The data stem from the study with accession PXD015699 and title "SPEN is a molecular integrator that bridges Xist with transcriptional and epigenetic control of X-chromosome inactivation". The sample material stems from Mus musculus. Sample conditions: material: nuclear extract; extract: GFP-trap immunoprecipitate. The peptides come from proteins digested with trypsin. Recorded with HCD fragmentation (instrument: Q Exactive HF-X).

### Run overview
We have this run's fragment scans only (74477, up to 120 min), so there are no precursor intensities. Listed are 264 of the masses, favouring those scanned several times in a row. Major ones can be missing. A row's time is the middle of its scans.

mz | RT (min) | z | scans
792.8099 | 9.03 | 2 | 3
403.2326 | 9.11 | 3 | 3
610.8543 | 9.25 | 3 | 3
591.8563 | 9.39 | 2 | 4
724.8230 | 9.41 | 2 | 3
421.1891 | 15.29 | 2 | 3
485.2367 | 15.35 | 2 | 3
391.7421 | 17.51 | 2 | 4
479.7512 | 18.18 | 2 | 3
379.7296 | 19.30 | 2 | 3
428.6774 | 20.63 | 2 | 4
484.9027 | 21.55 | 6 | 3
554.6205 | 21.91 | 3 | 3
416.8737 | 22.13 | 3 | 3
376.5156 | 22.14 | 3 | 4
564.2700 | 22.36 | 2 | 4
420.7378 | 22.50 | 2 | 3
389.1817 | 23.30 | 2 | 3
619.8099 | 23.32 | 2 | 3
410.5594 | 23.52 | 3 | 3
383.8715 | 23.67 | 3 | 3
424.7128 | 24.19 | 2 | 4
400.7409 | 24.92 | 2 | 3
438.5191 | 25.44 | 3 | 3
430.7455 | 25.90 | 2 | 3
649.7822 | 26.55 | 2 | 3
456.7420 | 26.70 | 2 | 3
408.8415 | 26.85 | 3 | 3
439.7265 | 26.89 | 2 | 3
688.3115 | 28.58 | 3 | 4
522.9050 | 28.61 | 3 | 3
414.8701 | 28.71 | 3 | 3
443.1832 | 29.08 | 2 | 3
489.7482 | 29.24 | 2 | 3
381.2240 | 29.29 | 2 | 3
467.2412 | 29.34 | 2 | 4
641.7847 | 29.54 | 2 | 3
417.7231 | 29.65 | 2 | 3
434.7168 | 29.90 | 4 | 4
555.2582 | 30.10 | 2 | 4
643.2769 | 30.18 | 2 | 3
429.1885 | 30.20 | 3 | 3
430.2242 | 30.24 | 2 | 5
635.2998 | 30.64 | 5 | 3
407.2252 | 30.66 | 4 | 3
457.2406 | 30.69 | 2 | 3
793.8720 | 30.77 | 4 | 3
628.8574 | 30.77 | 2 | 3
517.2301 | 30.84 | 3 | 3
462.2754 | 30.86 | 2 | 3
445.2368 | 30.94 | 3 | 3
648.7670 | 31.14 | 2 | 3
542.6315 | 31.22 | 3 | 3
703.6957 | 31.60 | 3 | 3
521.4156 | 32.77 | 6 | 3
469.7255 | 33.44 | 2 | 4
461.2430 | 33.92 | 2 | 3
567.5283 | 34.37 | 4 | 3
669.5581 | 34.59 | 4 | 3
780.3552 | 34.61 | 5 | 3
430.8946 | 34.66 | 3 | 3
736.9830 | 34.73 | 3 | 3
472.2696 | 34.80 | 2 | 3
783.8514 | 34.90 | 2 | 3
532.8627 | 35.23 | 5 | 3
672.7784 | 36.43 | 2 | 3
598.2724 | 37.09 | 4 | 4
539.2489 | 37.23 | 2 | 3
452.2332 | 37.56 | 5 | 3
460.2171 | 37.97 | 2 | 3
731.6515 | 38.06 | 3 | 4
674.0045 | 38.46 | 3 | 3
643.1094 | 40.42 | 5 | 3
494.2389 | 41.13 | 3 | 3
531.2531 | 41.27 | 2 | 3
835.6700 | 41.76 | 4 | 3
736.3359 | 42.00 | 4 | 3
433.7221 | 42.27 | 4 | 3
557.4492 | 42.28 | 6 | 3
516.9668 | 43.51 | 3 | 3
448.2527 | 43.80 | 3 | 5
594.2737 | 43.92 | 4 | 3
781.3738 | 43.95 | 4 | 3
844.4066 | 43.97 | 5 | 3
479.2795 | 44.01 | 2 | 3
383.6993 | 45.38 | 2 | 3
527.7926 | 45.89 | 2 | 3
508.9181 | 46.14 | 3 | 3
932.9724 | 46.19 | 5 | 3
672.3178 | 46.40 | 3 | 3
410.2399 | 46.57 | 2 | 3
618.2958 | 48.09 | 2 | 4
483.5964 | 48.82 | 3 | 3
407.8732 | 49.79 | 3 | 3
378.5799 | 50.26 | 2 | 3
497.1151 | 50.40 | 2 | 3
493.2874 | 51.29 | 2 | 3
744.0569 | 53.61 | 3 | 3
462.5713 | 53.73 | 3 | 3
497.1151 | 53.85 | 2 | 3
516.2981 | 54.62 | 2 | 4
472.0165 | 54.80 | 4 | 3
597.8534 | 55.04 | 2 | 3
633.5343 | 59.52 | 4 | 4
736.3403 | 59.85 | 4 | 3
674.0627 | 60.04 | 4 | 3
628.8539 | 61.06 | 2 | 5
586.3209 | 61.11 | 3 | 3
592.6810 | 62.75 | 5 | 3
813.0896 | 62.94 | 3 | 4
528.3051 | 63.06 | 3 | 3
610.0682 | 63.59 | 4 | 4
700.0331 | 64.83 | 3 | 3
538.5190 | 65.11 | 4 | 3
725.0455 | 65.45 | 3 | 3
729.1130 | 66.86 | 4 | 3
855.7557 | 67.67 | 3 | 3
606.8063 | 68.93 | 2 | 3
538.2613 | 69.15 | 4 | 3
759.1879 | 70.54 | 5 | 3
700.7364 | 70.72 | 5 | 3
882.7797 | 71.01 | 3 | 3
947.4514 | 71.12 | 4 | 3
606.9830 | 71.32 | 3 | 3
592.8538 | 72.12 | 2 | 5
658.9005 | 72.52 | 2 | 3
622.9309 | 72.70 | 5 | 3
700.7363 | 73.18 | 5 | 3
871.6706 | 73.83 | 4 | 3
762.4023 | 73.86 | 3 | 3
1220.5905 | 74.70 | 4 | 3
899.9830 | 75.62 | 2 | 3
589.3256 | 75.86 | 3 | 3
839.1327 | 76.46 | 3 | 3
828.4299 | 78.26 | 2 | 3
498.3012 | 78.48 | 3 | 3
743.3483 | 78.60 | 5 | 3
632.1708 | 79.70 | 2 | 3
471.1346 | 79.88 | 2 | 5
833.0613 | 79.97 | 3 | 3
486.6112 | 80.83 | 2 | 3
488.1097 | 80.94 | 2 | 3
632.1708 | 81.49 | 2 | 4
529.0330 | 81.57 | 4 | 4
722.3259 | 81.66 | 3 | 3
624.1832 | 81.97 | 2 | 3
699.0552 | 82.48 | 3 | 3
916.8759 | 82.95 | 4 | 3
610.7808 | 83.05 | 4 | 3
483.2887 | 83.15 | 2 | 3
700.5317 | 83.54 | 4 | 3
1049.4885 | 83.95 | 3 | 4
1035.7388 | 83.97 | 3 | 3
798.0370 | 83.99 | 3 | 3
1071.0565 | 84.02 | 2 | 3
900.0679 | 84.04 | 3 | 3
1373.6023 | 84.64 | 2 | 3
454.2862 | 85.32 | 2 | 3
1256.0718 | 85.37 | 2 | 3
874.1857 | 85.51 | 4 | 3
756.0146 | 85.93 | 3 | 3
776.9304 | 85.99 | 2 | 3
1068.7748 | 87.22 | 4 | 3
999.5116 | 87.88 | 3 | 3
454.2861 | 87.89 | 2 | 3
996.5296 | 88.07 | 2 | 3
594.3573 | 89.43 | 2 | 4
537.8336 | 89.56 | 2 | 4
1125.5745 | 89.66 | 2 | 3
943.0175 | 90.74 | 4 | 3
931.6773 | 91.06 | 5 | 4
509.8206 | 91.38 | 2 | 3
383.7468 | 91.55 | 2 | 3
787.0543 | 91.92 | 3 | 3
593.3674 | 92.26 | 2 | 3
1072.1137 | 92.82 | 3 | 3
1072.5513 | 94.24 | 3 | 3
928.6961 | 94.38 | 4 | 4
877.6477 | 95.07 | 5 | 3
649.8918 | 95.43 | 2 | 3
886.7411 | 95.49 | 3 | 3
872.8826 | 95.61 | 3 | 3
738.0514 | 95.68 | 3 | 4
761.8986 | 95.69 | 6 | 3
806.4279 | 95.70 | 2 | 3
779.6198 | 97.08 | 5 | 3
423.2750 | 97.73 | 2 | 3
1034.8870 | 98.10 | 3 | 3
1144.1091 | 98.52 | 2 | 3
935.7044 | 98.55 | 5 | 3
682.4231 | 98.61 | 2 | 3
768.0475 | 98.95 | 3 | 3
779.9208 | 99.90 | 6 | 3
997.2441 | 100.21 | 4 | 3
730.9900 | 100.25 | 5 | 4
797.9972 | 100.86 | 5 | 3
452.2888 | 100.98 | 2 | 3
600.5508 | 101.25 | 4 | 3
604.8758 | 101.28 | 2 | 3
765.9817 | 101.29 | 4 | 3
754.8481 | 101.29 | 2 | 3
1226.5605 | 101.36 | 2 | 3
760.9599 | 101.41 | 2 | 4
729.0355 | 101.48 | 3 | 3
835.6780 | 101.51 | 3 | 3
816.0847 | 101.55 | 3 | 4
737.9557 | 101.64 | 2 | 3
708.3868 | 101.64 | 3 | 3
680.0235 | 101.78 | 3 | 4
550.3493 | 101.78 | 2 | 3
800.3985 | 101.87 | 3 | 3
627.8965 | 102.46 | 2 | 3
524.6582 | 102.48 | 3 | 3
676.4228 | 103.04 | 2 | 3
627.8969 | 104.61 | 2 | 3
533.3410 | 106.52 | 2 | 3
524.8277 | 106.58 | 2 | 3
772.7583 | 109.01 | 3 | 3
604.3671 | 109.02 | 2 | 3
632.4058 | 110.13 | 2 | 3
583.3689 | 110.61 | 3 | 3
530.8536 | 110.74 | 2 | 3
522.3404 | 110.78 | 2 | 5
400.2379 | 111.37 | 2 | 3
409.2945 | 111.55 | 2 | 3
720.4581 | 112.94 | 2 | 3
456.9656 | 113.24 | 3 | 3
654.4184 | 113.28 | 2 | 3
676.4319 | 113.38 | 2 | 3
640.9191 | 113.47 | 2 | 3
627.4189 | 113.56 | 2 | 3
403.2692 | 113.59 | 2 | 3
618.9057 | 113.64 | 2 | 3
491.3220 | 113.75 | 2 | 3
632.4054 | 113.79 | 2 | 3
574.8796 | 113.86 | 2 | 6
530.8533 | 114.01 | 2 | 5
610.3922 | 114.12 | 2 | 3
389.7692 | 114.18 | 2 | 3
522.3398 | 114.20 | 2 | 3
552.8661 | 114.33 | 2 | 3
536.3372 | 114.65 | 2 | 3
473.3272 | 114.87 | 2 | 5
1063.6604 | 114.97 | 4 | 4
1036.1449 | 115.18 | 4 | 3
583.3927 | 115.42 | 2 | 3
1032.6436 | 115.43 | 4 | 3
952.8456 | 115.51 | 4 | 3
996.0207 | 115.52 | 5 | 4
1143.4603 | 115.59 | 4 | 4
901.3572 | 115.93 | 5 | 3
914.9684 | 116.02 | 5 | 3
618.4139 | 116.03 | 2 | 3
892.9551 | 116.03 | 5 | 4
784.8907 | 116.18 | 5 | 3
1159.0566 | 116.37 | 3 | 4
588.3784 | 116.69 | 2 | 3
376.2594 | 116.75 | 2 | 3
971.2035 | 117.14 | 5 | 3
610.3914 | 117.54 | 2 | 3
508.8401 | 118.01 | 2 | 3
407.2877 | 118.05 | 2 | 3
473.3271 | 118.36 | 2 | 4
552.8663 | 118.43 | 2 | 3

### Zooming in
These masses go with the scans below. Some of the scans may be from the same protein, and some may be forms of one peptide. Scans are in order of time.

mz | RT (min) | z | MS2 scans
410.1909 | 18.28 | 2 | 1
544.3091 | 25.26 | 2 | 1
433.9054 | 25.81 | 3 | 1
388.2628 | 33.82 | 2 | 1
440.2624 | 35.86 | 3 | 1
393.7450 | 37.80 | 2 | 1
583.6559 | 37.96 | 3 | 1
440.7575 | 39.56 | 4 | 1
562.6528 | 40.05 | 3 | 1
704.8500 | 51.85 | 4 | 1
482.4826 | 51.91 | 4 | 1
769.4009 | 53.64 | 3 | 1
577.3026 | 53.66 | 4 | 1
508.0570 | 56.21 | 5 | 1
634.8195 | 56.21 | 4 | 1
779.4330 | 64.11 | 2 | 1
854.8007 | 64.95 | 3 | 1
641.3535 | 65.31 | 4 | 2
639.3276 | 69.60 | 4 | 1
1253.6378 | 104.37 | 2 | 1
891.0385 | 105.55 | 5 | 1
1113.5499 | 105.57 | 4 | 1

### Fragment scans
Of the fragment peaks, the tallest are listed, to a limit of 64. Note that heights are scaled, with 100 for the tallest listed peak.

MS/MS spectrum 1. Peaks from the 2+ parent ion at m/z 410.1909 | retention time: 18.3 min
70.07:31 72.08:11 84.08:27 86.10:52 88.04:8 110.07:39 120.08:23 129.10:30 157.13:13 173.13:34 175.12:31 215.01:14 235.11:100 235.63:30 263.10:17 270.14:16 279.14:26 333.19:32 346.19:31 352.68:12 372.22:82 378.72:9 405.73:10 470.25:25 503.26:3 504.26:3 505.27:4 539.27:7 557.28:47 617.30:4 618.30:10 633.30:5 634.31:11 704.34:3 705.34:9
Sequence: DFSHTGR, probability 0.99
Fragment annotation: 88.04: a1, 110.07: Imm-H, 120.08: Imm-F, 175.12: y1, 235.11: a2, 235.63: y4^2+, 263.10: b2, 270.14: y5-H2O^2+, 279.14: y5^2+, 333.19: y3, 352.68: y6^2+, 470.25: y4, 539.27: y5-H2O, 557.28: y5, 704.34: y6

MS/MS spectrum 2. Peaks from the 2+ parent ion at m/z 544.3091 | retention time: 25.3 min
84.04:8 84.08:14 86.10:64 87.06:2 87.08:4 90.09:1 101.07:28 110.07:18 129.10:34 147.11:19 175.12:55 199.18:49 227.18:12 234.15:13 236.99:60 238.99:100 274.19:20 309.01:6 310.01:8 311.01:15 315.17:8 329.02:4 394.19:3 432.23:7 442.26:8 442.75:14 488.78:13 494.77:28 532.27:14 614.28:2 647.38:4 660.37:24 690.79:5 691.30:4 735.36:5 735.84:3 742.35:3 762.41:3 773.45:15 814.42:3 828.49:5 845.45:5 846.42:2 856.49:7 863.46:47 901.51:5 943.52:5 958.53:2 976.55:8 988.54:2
Sequence: VSQLKEEVR, probability 0.99
Fragment annotation: 84.04: Imm-E-H2O, 84.08: Imm-K-NH3, 86.10: Imm-L/I, 101.07: Imm-Q, 175.12: y1, 274.19: y2, 315.17: b3, 442.26: y7-H2O^2+, 442.75: y7-NH3^2+, 494.77: y8^2+, 532.27: y4, 660.37: y5, 773.45: y6, 814.42: b7, 901.51: y7, 988.54: y8

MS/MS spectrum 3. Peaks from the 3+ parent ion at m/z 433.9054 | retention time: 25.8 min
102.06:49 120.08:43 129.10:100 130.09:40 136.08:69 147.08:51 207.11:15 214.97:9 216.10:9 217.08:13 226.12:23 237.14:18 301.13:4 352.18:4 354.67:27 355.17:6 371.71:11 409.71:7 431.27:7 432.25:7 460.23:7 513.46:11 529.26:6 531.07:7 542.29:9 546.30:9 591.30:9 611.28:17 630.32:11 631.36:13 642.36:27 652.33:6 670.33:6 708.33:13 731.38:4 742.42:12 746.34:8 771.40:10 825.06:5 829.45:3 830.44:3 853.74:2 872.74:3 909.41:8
Sequence: TAQGLSPVDQRK, probability 0.90
Fragment annotation: 129.10: y1-H2O, 130.09: y1-NH3, 371.71: y6^2+, 431.27: y3, 546.30: y4, 742.42: y6, 829.45: y7

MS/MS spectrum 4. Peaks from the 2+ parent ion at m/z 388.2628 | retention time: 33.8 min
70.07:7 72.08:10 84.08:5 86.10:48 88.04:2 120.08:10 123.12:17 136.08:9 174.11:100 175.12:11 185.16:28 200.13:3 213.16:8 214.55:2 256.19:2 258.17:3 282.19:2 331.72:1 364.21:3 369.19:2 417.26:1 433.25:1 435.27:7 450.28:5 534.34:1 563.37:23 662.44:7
Sequence: unidentified

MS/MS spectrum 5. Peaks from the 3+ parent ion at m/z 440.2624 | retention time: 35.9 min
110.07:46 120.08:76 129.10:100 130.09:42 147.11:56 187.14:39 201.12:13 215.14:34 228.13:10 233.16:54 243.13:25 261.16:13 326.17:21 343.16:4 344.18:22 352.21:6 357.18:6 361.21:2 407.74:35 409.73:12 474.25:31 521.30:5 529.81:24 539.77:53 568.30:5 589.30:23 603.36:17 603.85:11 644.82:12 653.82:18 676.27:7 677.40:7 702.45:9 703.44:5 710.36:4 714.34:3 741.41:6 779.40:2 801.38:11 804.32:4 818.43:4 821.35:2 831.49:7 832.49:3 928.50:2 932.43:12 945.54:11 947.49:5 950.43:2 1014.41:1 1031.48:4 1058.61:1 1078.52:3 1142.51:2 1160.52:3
Sequence: LFLNEVAKKEK, probability 0.99
Fragment annotation: 120.08: Imm-F, 129.10: y1-H2O, 130.09: y1-NH3, 147.11: y1, 233.16: a2, 261.16: b2, 343.16: NEV internal, 357.18: LNE internal, 407.74: y7-NH3^2+, 521.30: y9-NH3^2+, 529.81: y9^2+, 702.45: y6, 831.49: y7, 928.50: y8-NH3, 945.54: y8, 1058.61: y9

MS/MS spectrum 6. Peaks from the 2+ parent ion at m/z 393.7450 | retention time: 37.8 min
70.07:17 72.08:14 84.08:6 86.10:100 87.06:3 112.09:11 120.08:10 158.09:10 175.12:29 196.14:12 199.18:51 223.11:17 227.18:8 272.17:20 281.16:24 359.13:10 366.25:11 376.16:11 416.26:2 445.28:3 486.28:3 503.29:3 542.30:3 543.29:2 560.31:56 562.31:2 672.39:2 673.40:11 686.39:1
Sequence: LLGSLQR, probability 0.98
Fragment annotation: 86.10: Imm-L/I, 112.09: Imm-R-NH3, 158.09: y1-NH3, 175.12: y1, 199.18: a2, 227.18: b2, 416.26: y3, 503.29: y4, 542.30: y5-H2O, 543.29: y5-NH3, 560.31: y5, 673.40: y6

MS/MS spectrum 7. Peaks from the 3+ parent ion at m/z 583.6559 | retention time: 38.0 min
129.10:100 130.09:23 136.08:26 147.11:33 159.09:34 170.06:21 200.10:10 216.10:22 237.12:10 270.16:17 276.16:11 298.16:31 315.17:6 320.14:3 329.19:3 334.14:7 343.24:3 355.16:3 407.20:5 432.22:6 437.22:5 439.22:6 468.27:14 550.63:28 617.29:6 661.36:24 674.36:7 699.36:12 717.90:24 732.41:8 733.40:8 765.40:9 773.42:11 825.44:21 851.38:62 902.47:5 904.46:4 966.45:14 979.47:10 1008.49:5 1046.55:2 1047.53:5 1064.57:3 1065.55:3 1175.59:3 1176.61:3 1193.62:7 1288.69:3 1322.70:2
Sequence: VSQLKEEVRLQYEK, probability 0.99
Fragment annotation: 129.10: y1-H2O, 130.09: y1-NH3, 136.08: Imm-Y, 147.11: y1, 270.16: b5-NH3^2+, 276.16: y2, 439.22: y3, 468.27: y7^2+, 550.63: y13^3+, 661.36: y10^2+, 717.90: y11^2+, 773.42: y12-NH3^2+, 825.44: y13^2+, 1046.55: y8-H2O, 1064.57: y8, 1175.59: y9-H2O, 1193.62: y9

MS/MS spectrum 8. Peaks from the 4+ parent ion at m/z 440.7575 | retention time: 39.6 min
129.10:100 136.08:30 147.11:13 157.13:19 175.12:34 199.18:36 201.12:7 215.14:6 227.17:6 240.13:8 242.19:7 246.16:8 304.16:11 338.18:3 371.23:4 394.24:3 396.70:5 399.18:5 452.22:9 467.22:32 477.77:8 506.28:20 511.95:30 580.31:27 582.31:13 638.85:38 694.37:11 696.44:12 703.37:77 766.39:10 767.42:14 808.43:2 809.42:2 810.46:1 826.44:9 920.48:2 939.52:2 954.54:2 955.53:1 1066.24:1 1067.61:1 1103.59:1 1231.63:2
Sequence: LLKELSRKPDIYER, probability 0.99
Fragment annotation: 136.08: Imm-Y, 175.12: y1, 199.18: a2, 201.12: LS internal, 227.17: b2, 242.19: LK internal, 304.16: y2, 371.23: LKE internal, 394.24: b10^3+, 396.70: y6^2+, 467.22: y3, 511.95: y12^3+, 580.31: y4, 582.31: y9^2+, 638.85: y10^2+, 694.37: y11-H2O^2+, 703.37: y11^2+, 767.42: y12^2+, 920.48: y7

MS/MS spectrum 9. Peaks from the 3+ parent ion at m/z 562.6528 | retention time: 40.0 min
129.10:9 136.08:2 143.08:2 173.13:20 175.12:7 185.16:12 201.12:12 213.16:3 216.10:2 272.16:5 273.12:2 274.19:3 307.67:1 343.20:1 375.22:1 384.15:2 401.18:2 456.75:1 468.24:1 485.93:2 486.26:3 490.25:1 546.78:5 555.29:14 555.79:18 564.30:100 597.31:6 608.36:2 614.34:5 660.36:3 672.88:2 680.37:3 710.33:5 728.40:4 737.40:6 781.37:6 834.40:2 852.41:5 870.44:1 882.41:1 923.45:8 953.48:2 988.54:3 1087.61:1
Compared with scan 2, this peptide measures about 598.33 Da heavier. Shared peaks include that scan's y1, y2, y5 and y8.
Sequence: LVEEKVSQLKEEVR, probability 0.99
Fragment annotation: 175.12: y1, 185.16: a2, 213.16: b2, 274.19: y2, 486.26: y8-NH3^2+, 608.36: y10^2+, 660.36: y5, 672.88: y11^2+, 728.40: y12-H2O^2+, 737.40: y12^2+, 988.54: y8, 1087.61: y9
Probably mixed in: SLAAAGYDVEK [z=2] - 201.12: b2, 272.16: b3, 343.20: b4, 375.22: y3, 490.25: y4, 710.33: y6, 781.37: y7, 852.41: y8, 923.45: y9

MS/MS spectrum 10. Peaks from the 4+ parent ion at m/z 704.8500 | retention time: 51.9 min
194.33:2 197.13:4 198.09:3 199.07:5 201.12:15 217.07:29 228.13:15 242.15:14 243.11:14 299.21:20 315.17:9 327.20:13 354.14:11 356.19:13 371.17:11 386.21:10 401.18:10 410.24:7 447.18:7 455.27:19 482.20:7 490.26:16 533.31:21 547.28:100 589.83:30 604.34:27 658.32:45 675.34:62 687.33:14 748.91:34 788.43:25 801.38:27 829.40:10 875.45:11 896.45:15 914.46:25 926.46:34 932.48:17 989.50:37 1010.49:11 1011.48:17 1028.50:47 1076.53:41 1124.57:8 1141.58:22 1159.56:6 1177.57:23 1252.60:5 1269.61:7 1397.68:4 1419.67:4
Sequence: VGGLQGSDSLNIQQNQTSGGSLQGSQQK, probability 0.99
Fragment annotation: 201.12: SL internal, 228.13: LN internal, 242.15: LQ internal, 243.11: QN internal, 299.21: a4, 315.17: SLN internal, 327.20: b4, 356.19: NIQ internal, 371.17: QQN internal, 386.21: y3-NH3, 401.18: QGSQ internal, 455.27: b5, 490.26: y4, 547.28: y5, 658.32: y6-NH3, 675.34: y6, 788.43: y7, 801.38: b9, 829.40: y16-H2O^2+, 875.45: y8, 896.45: b10-H2O, 914.46: b10, 932.48: y9, 989.50: y10, 1010.49: b11-H2O, 1011.48: b11-NH3, 1028.50: b11, 1076.53: y11, 1124.57: b12-NH3, 1141.58: b12, 1159.56: y12-H2O, 1177.57: y12, 1252.60: b13-NH3, 1419.67: y14

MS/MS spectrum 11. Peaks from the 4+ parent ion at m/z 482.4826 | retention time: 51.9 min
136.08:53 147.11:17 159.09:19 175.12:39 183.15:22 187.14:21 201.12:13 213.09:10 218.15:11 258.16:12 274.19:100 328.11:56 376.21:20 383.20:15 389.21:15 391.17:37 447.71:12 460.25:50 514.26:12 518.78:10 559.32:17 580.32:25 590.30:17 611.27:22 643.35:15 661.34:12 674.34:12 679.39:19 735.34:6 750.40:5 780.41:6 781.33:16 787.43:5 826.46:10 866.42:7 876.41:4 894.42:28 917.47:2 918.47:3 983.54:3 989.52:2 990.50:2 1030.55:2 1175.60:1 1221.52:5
Sequence: HSQHYQIPDDFVADVR, probability 0.99
Fragment annotation: 136.08: Imm-Y, 175.12: y1, 213.09: PD internal, 274.19: y2, 328.11: PDD internal, 389.21: y3, 391.17: b6^2+, 447.71: b7^2+, 460.25: y4, 559.32: y5, 611.27: b10^2+, 781.33: b6, 866.42: a7, 876.41: b7-H2O, 894.42: b7, 1221.52: b10

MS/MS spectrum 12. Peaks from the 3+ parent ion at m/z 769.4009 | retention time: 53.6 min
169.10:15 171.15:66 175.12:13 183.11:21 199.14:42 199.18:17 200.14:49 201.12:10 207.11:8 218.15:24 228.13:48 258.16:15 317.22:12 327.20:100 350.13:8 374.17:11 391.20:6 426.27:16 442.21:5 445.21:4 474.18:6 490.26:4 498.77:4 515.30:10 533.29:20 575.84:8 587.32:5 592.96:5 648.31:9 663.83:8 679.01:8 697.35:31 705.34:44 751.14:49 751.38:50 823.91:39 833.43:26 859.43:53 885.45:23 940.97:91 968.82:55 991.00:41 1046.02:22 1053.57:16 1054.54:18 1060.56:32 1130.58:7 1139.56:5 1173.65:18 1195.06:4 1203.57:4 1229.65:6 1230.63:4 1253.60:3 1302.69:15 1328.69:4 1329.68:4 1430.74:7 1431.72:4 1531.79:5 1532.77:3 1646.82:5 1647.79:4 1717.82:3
Sequence: VVQVYADTQEINLKGDSEVAK, probability 0.99
Fragment annotation: 171.15: a2, 199.14: b2, 200.14: y2-H2O, 201.12: y2-NH3, 218.15: y2, 228.13: VQ internal, 317.22: y3, 327.20: b3, 350.13: YAD internal, 391.20: QVY internal, 426.27: b4, 474.18: DTQE internal, 490.26: VQVY internal, 533.29: y5, 587.32: y11^2+, 648.31: y6, 705.34: y7, 823.91: y15^2+, 833.43: y8, 859.43: y16^2+, 940.97: y17^2+, 1046.02: y19-NH3^2+, 1060.56: y10, 1173.65: y11, 1302.69: y12, 1430.74: y13, 1531.79: y14, 1646.82: y15

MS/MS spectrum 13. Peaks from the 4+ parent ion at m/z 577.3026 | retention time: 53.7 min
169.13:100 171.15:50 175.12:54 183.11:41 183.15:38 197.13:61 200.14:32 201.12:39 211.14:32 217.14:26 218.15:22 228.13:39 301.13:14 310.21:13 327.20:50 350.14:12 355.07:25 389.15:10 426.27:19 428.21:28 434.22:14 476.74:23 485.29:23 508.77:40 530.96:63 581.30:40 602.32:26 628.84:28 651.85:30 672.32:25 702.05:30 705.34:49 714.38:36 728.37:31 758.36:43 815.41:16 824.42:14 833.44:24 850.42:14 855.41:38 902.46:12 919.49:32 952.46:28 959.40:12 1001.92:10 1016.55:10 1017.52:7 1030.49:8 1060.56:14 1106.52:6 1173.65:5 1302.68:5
Same neutral mass as scan 12, at another charge and at about the same time. The peaks in common include scan 12's b3, b4, y2, y7, y8, y10 and y11.
Sequence: VVQVYADTQEINLKGDSEVAK, probability 0.90
Fragment annotation: 171.15: a2, 200.14: y2-H2O, 201.12: y2-NH3, 218.15: y2, 327.20: b3, 350.14: YAD internal, 426.27: b4, 651.85: y12^2+, 705.34: y7, 815.41: y15-NH3^2+, 833.44: y8, 850.42: y16-H2O^2+, 1060.56: y10, 1173.65: y11

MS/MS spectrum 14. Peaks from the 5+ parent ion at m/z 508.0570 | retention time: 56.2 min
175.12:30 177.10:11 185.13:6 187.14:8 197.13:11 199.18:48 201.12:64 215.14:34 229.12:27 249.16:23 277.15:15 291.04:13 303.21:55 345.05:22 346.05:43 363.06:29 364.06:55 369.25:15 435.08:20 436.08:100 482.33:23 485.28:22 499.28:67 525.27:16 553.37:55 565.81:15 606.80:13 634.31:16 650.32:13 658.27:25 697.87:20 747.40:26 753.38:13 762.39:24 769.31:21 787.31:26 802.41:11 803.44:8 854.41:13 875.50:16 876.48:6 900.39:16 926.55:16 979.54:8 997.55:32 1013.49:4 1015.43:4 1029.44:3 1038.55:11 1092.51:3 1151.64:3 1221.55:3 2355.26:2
Sequence: LEEREQDIEDQLYKLESDKR, probability 0.99
Fragment annotation: 175.12: y1, 215.14: a2, 303.21: y2, 634.31: y5, 697.87: y11^2+, 747.40: y6, 753.38: y12-H2O^2+, 762.39: y12^2+, 875.50: y7, 1013.49: b8, 1038.55: y8, 1151.64: y9

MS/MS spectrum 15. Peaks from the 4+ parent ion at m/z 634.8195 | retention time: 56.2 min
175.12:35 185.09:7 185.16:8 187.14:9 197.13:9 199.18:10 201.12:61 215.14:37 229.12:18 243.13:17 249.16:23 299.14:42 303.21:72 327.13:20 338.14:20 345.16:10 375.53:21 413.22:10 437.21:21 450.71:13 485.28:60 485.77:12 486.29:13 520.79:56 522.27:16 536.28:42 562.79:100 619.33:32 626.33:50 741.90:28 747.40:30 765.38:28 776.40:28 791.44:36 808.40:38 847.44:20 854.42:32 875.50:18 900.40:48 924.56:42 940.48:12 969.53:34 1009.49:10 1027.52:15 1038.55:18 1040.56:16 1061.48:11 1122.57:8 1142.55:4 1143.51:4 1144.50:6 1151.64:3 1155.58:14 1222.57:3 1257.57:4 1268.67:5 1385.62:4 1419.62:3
The same neutral mass as scan 14, at another charge and at about the same time. The peaks in common include that scan's y1, y2, y6, y7, y8 and y9.
Sequence: LEEREQDIEDQLYKLESDKR, probability 0.99
Fragment annotation: 175.12: y1, 215.14: a2, 243.13: b2, 303.21: y2, 450.71: b7^2+, 747.40: y6, 765.38: y18^3+, 808.40: y19^3+, 875.50: y7, 900.40: b7, 940.48: y15^2+, 1038.55: y8, 1151.64: y9, 1257.57: b10, 1385.62: b11

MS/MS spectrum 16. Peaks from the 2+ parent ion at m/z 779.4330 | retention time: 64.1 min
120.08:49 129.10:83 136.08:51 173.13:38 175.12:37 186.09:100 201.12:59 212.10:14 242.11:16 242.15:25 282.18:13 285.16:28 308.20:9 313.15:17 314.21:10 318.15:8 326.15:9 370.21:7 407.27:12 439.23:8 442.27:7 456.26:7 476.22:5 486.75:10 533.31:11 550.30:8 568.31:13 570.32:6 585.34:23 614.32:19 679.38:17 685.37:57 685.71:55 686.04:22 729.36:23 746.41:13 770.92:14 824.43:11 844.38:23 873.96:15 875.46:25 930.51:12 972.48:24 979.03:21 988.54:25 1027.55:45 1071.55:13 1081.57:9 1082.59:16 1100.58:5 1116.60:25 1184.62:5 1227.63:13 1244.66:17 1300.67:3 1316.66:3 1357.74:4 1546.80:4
Sequence: SLLQQLENVTKER, probability 0.99
Fragment annotation: 173.13: a2, 175.12: y1, 201.12: b2, 314.21: b3, 370.21: LQQ internal, 442.27: b4, 533.31: y4, 550.30: y9-NH3^2+, 570.32: b5, 614.32: y10-NH3^2+, 679.38: y11^2+, 746.41: y6, 770.92: precursor-NH3^2+, 875.46: y7, 988.54: y8, 1116.60: y9, 1227.63: y10-NH3, 1244.66: y10, 1357.74: y11

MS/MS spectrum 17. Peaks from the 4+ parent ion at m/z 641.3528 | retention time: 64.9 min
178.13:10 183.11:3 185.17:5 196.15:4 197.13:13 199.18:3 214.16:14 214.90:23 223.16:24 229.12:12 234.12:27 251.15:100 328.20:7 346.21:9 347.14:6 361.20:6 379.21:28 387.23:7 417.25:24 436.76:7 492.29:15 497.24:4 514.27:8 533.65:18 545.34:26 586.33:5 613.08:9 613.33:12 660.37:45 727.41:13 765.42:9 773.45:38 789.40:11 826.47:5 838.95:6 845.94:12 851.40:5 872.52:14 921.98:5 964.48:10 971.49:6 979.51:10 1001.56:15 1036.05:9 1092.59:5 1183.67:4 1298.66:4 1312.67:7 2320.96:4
Sequence: LHQLLDEDLRQTVEVLDKAQAK, probability 0.99
Fragment annotation: 223.16: a2, 229.12: LD internal, 251.15: b2, 328.20: y3-H2O, 346.21: y3, 361.20: b3-H2O, 379.21: b3, 387.23: y7^2+, 417.25: y4, 436.76: y8^2+, 492.29: b4, 514.27: EDLR internal, 533.65: y14^3+, 545.34: y5, 613.08: y21^4+, 613.33: y21^4+ isotope, 660.37: y6, 773.45: y7, 845.94: b14^2+, 872.52: y8, 964.48: b8, 979.51: y17^2+, 1001.56: y9, 1036.05: y18^2+, 1092.59: y19^2+, 1183.67: y11-H2O

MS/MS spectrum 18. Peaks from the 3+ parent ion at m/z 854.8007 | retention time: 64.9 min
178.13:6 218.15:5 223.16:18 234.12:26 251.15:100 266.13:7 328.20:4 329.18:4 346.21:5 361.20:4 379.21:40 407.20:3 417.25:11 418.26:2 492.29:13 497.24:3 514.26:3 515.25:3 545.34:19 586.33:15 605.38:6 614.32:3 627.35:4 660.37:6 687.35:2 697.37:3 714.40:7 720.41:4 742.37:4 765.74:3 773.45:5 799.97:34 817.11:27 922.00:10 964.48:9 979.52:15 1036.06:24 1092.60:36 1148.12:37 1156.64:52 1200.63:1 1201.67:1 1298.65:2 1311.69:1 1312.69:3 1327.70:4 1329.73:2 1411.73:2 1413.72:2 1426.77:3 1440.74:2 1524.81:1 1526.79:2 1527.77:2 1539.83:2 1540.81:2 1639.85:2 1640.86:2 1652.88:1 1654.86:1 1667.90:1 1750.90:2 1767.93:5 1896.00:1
The same neutral mass as scan 17, in a different charge state and at about the same time. Shared peaks include scan 17's y3, y4, y5, y6, y7, y17^2+, y18^2+ and y19^2+.
Sequence: LHQLLDEDLRQTVEVLDKAQAK, probability 0.99
Fragment annotation: 218.15: y2, 223.16: a2, 251.15: b2, 266.13: HQ internal, 328.20: y3-H2O, 329.18: y3-NH3, 346.21: y3, 361.20: b3-H2O, 379.21: b3, 417.25: y4, 492.29: b4, 514.26: EDLR internal, 545.34: y5, 605.38: b5, 660.37: y6, 720.41: b6, 773.45: y7, 799.97: y14^2+, 817.11: y21^3+, 922.00: y16^2+, 964.48: b8, 979.52: y17^2+, 1036.06: y18^2+, 1092.60: y19^2+, 1148.12: y20-NH3^2+, 1156.64: y20^2+

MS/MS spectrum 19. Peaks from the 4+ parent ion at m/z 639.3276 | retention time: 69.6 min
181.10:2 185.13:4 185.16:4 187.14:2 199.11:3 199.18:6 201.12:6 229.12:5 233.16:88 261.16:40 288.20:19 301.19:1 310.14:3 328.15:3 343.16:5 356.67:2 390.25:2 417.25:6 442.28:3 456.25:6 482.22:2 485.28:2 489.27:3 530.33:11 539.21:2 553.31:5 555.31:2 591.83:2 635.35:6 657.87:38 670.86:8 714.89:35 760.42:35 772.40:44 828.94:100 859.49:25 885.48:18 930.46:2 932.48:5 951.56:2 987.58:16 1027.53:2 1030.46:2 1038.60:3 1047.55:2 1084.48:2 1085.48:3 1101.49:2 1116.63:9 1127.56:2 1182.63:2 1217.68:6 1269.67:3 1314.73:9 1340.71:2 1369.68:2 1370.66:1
Sequence: HVMNFTNWAIASGSSTALLYSKR, probability 0.90
Fragment annotation: 356.67: b6-H2O^2+, 390.25: y3, 417.25: y7-NH3^2+, 482.22: b4, 485.28: y14^3+, 553.31: y4, 591.83: y11^2+, 635.35: y12^2+, 670.86: y13^2+, 951.56: y8, 1030.46: b8, 1038.60: y9, 1084.48: b9-NH3, 1085.48: b9-NH3 isotope, 1101.49: b9, 1182.63: y11, 1269.67: y12, 1340.71: y13
Probably mixed in: FLIDNPTEKVTEIELR [z=3] - 261.16: b2, 288.20: y2, 489.27: b4, 530.33: y4, 760.42: y6, 859.49: y7, 930.46: b8, 987.58: y8, 1116.63: y9, 1217.68: y10, 1314.73: y11

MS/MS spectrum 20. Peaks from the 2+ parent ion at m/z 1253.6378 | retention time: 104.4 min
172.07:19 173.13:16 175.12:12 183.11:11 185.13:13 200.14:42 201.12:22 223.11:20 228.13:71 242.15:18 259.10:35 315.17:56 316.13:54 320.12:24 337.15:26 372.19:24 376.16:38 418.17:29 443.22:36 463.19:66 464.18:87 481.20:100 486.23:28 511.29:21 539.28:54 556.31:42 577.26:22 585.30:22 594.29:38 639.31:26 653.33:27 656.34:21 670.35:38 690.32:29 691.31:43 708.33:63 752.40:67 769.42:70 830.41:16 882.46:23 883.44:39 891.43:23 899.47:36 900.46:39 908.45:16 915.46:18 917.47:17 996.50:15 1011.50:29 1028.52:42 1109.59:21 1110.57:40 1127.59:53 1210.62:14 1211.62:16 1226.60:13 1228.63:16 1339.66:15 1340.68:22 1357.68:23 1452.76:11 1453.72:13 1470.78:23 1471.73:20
Sequence: LANSGINVMQVTELQSINISGNGF, probability 0.99
Fragment annotation: 172.07: GN internal, 173.13: VT-CO internal, 183.11: VT-H2O internal, 185.13: b2, 200.14: IN-CO internal, 201.12: VT internal, 223.11: y2, 228.13: IN internal, 242.15: LQ internal, 259.10: NSG internal, 315.17: SIN internal, 316.13: SGNG internal, 320.12: y3-NH3, 337.15: y3, 372.19: NSGI internal, 376.16: y4-H2O, 443.22: b5, 463.19: y5-H2O, 464.18: y5-NH3, 481.20: y5, 539.28: b6-NH3, 556.31: b6, 577.26: y6-NH3, 594.29: y6, 653.33: b7-NH3, 670.35: b7, 690.32: y7-H2O, 691.31: y7-NH3, 708.33: y7, 752.40: b8-NH3, 769.42: b8, 883.44: b9-NH3, 891.43: y9-NH3, 900.46: b9, 908.45: y9, 1011.50: b10-NH3, 1028.52: b10, 1109.59: b11-H2O, 1110.57: b11-NH3, 1127.59: b11, 1210.62: b12-H2O, 1211.62: b12-NH3, 1228.63: b12, 1339.66: b13-H2O, 1357.68: b13, 1452.76: b14-H2O, 1470.78: b14

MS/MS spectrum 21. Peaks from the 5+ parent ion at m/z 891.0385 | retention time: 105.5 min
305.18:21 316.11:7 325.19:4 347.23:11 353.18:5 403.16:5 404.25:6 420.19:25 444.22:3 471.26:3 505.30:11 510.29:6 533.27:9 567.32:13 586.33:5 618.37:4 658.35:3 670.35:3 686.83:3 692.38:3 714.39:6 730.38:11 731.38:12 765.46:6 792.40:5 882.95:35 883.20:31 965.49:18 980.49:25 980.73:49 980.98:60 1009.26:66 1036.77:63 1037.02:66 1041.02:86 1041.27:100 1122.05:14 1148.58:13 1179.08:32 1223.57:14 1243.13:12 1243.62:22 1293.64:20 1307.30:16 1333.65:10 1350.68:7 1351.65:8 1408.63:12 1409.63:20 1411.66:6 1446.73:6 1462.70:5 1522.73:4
Sequence: YQQLFEDIRGQSDTAITKDMFEEALRALADDDFLTVTGK, probability 0.90
Fragment annotation: 305.18: y3, 403.16: b3-NH3, 404.25: y4, 420.19: b3, 505.30: y5, 533.27: b4, 1179.08: y21^2+, 1243.13: y22^2+, 1293.64: y23^2+

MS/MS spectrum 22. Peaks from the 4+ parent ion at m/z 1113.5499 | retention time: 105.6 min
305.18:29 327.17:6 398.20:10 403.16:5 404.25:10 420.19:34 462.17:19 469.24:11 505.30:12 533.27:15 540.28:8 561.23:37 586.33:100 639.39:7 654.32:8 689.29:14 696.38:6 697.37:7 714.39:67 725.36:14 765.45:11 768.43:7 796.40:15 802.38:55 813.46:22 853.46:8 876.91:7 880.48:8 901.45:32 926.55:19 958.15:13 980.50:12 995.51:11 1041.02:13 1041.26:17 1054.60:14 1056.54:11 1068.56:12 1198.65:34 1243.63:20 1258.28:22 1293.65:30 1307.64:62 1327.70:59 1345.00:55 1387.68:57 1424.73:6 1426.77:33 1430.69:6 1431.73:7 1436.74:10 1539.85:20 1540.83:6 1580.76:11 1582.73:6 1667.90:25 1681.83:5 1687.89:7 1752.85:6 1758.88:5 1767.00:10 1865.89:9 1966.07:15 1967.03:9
The same neutral mass as scan 21, in a different charge state and at about the same time. Recurring here: that scan's b3, b4, y3, y4, y5 and y23^2+.
Sequence: YQQLFEDIRGQSDTAITKDMFEEALRALADDDFLTVTGK, probability 0.90
Fragment annotation: 305.18: y3, 403.16: b3-NH3, 404.25: y4, 420.19: b3, 505.30: y5, 533.27: b4, 765.45: y7, 853.46: y16^2+, 876.91: b15^2+, 880.48: y8, 995.51: y9, 1293.65: y23^2+, 1580.76: b13, 1687.89: y16-H2O, 1865.89: b16

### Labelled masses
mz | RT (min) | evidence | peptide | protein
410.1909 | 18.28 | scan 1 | DFSHTGR | Mcm4
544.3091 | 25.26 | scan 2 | VSQLKEEVR | Trim8
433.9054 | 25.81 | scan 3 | TAQGLSPVDQRK | Trim33
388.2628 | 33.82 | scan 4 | not assigned | -
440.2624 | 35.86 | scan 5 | LFLNEVAKKEK | Trim8
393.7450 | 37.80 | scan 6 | LLGSLQR | Trim8
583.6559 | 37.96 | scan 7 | VSQLKEEVRLQYEK | Trim8
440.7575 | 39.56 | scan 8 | LLKELSRKPDIYER | Mcm4
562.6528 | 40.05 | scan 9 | LVEEKVSQLKEEVR | Trim8
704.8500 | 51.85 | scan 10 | VGGLQGSDSLNIQQNQTSGGSLQGSQQK | Sp1
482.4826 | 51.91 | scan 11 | HSQHYQIPDDFVADVR | Trim33
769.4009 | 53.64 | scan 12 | VVQVYADTQEINLKGDSEVAK | Trim33
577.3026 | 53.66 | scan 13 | VVQVYADTQEINLKGDSEVAK | Trim33
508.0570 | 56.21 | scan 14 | LEEREQDIEDQLYKLESDKR | Trim8
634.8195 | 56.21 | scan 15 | LEEREQDIEDQLYKLESDKR | Trim8
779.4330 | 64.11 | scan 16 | SLLQQLENVTKER | Trim33
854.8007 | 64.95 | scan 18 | LHQLLDEDLRQTVEVLDKAQAK | Trim8
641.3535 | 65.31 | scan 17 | LHQLLDEDLRQTVEVLDKAQAK | Trim8
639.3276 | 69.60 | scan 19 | HVMNFTNWAIASGSSTALLYSKR | Trim33
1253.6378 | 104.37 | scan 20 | LANSGINVMQVTELQSINISGNGF | Sp1
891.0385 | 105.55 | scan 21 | YQQLFEDIRGQSDTAITKDMFEEALRALADDDFLTVTGK | Mcm4
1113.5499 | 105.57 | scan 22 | YQQLFEDIRGQSDTAITKDMFEEALRALADDDFLTVTGK | Mcm4

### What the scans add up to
- Scans 1, 8, 21 and 22: 3 peptides of DNA replication licensing factor MCM4 (Mcm4, P49717). These scans cover residues 447-460, 490-496 and 819-857 of its 862 residues.
- Scans 2, 5, 6, 7, 9, 14, 15, 17 and 18: 7 peptides of E3 ubiquitin-protein ligase TRIM8 (Trim8, Q99PJ2). These scans cover residues 200-260, 282-288 and 332-342 of its 551 residues.
- Scans 3, 11, 12, 13, 16 and 19: 5 peptides of E3 ubiquitin-protein ligase TRIM33 (Trim33, Q99PP7). These scans cover residues 395-407, 427-449, 969-980, 1029-1044 and 1059-1079 of its 1142 residues.
- Scans 10 and 20: 2 peptides of Transcription factor Sp1 (Sp1, O89090). These scans cover residues 361-388 and 761-784 of its 784 residues.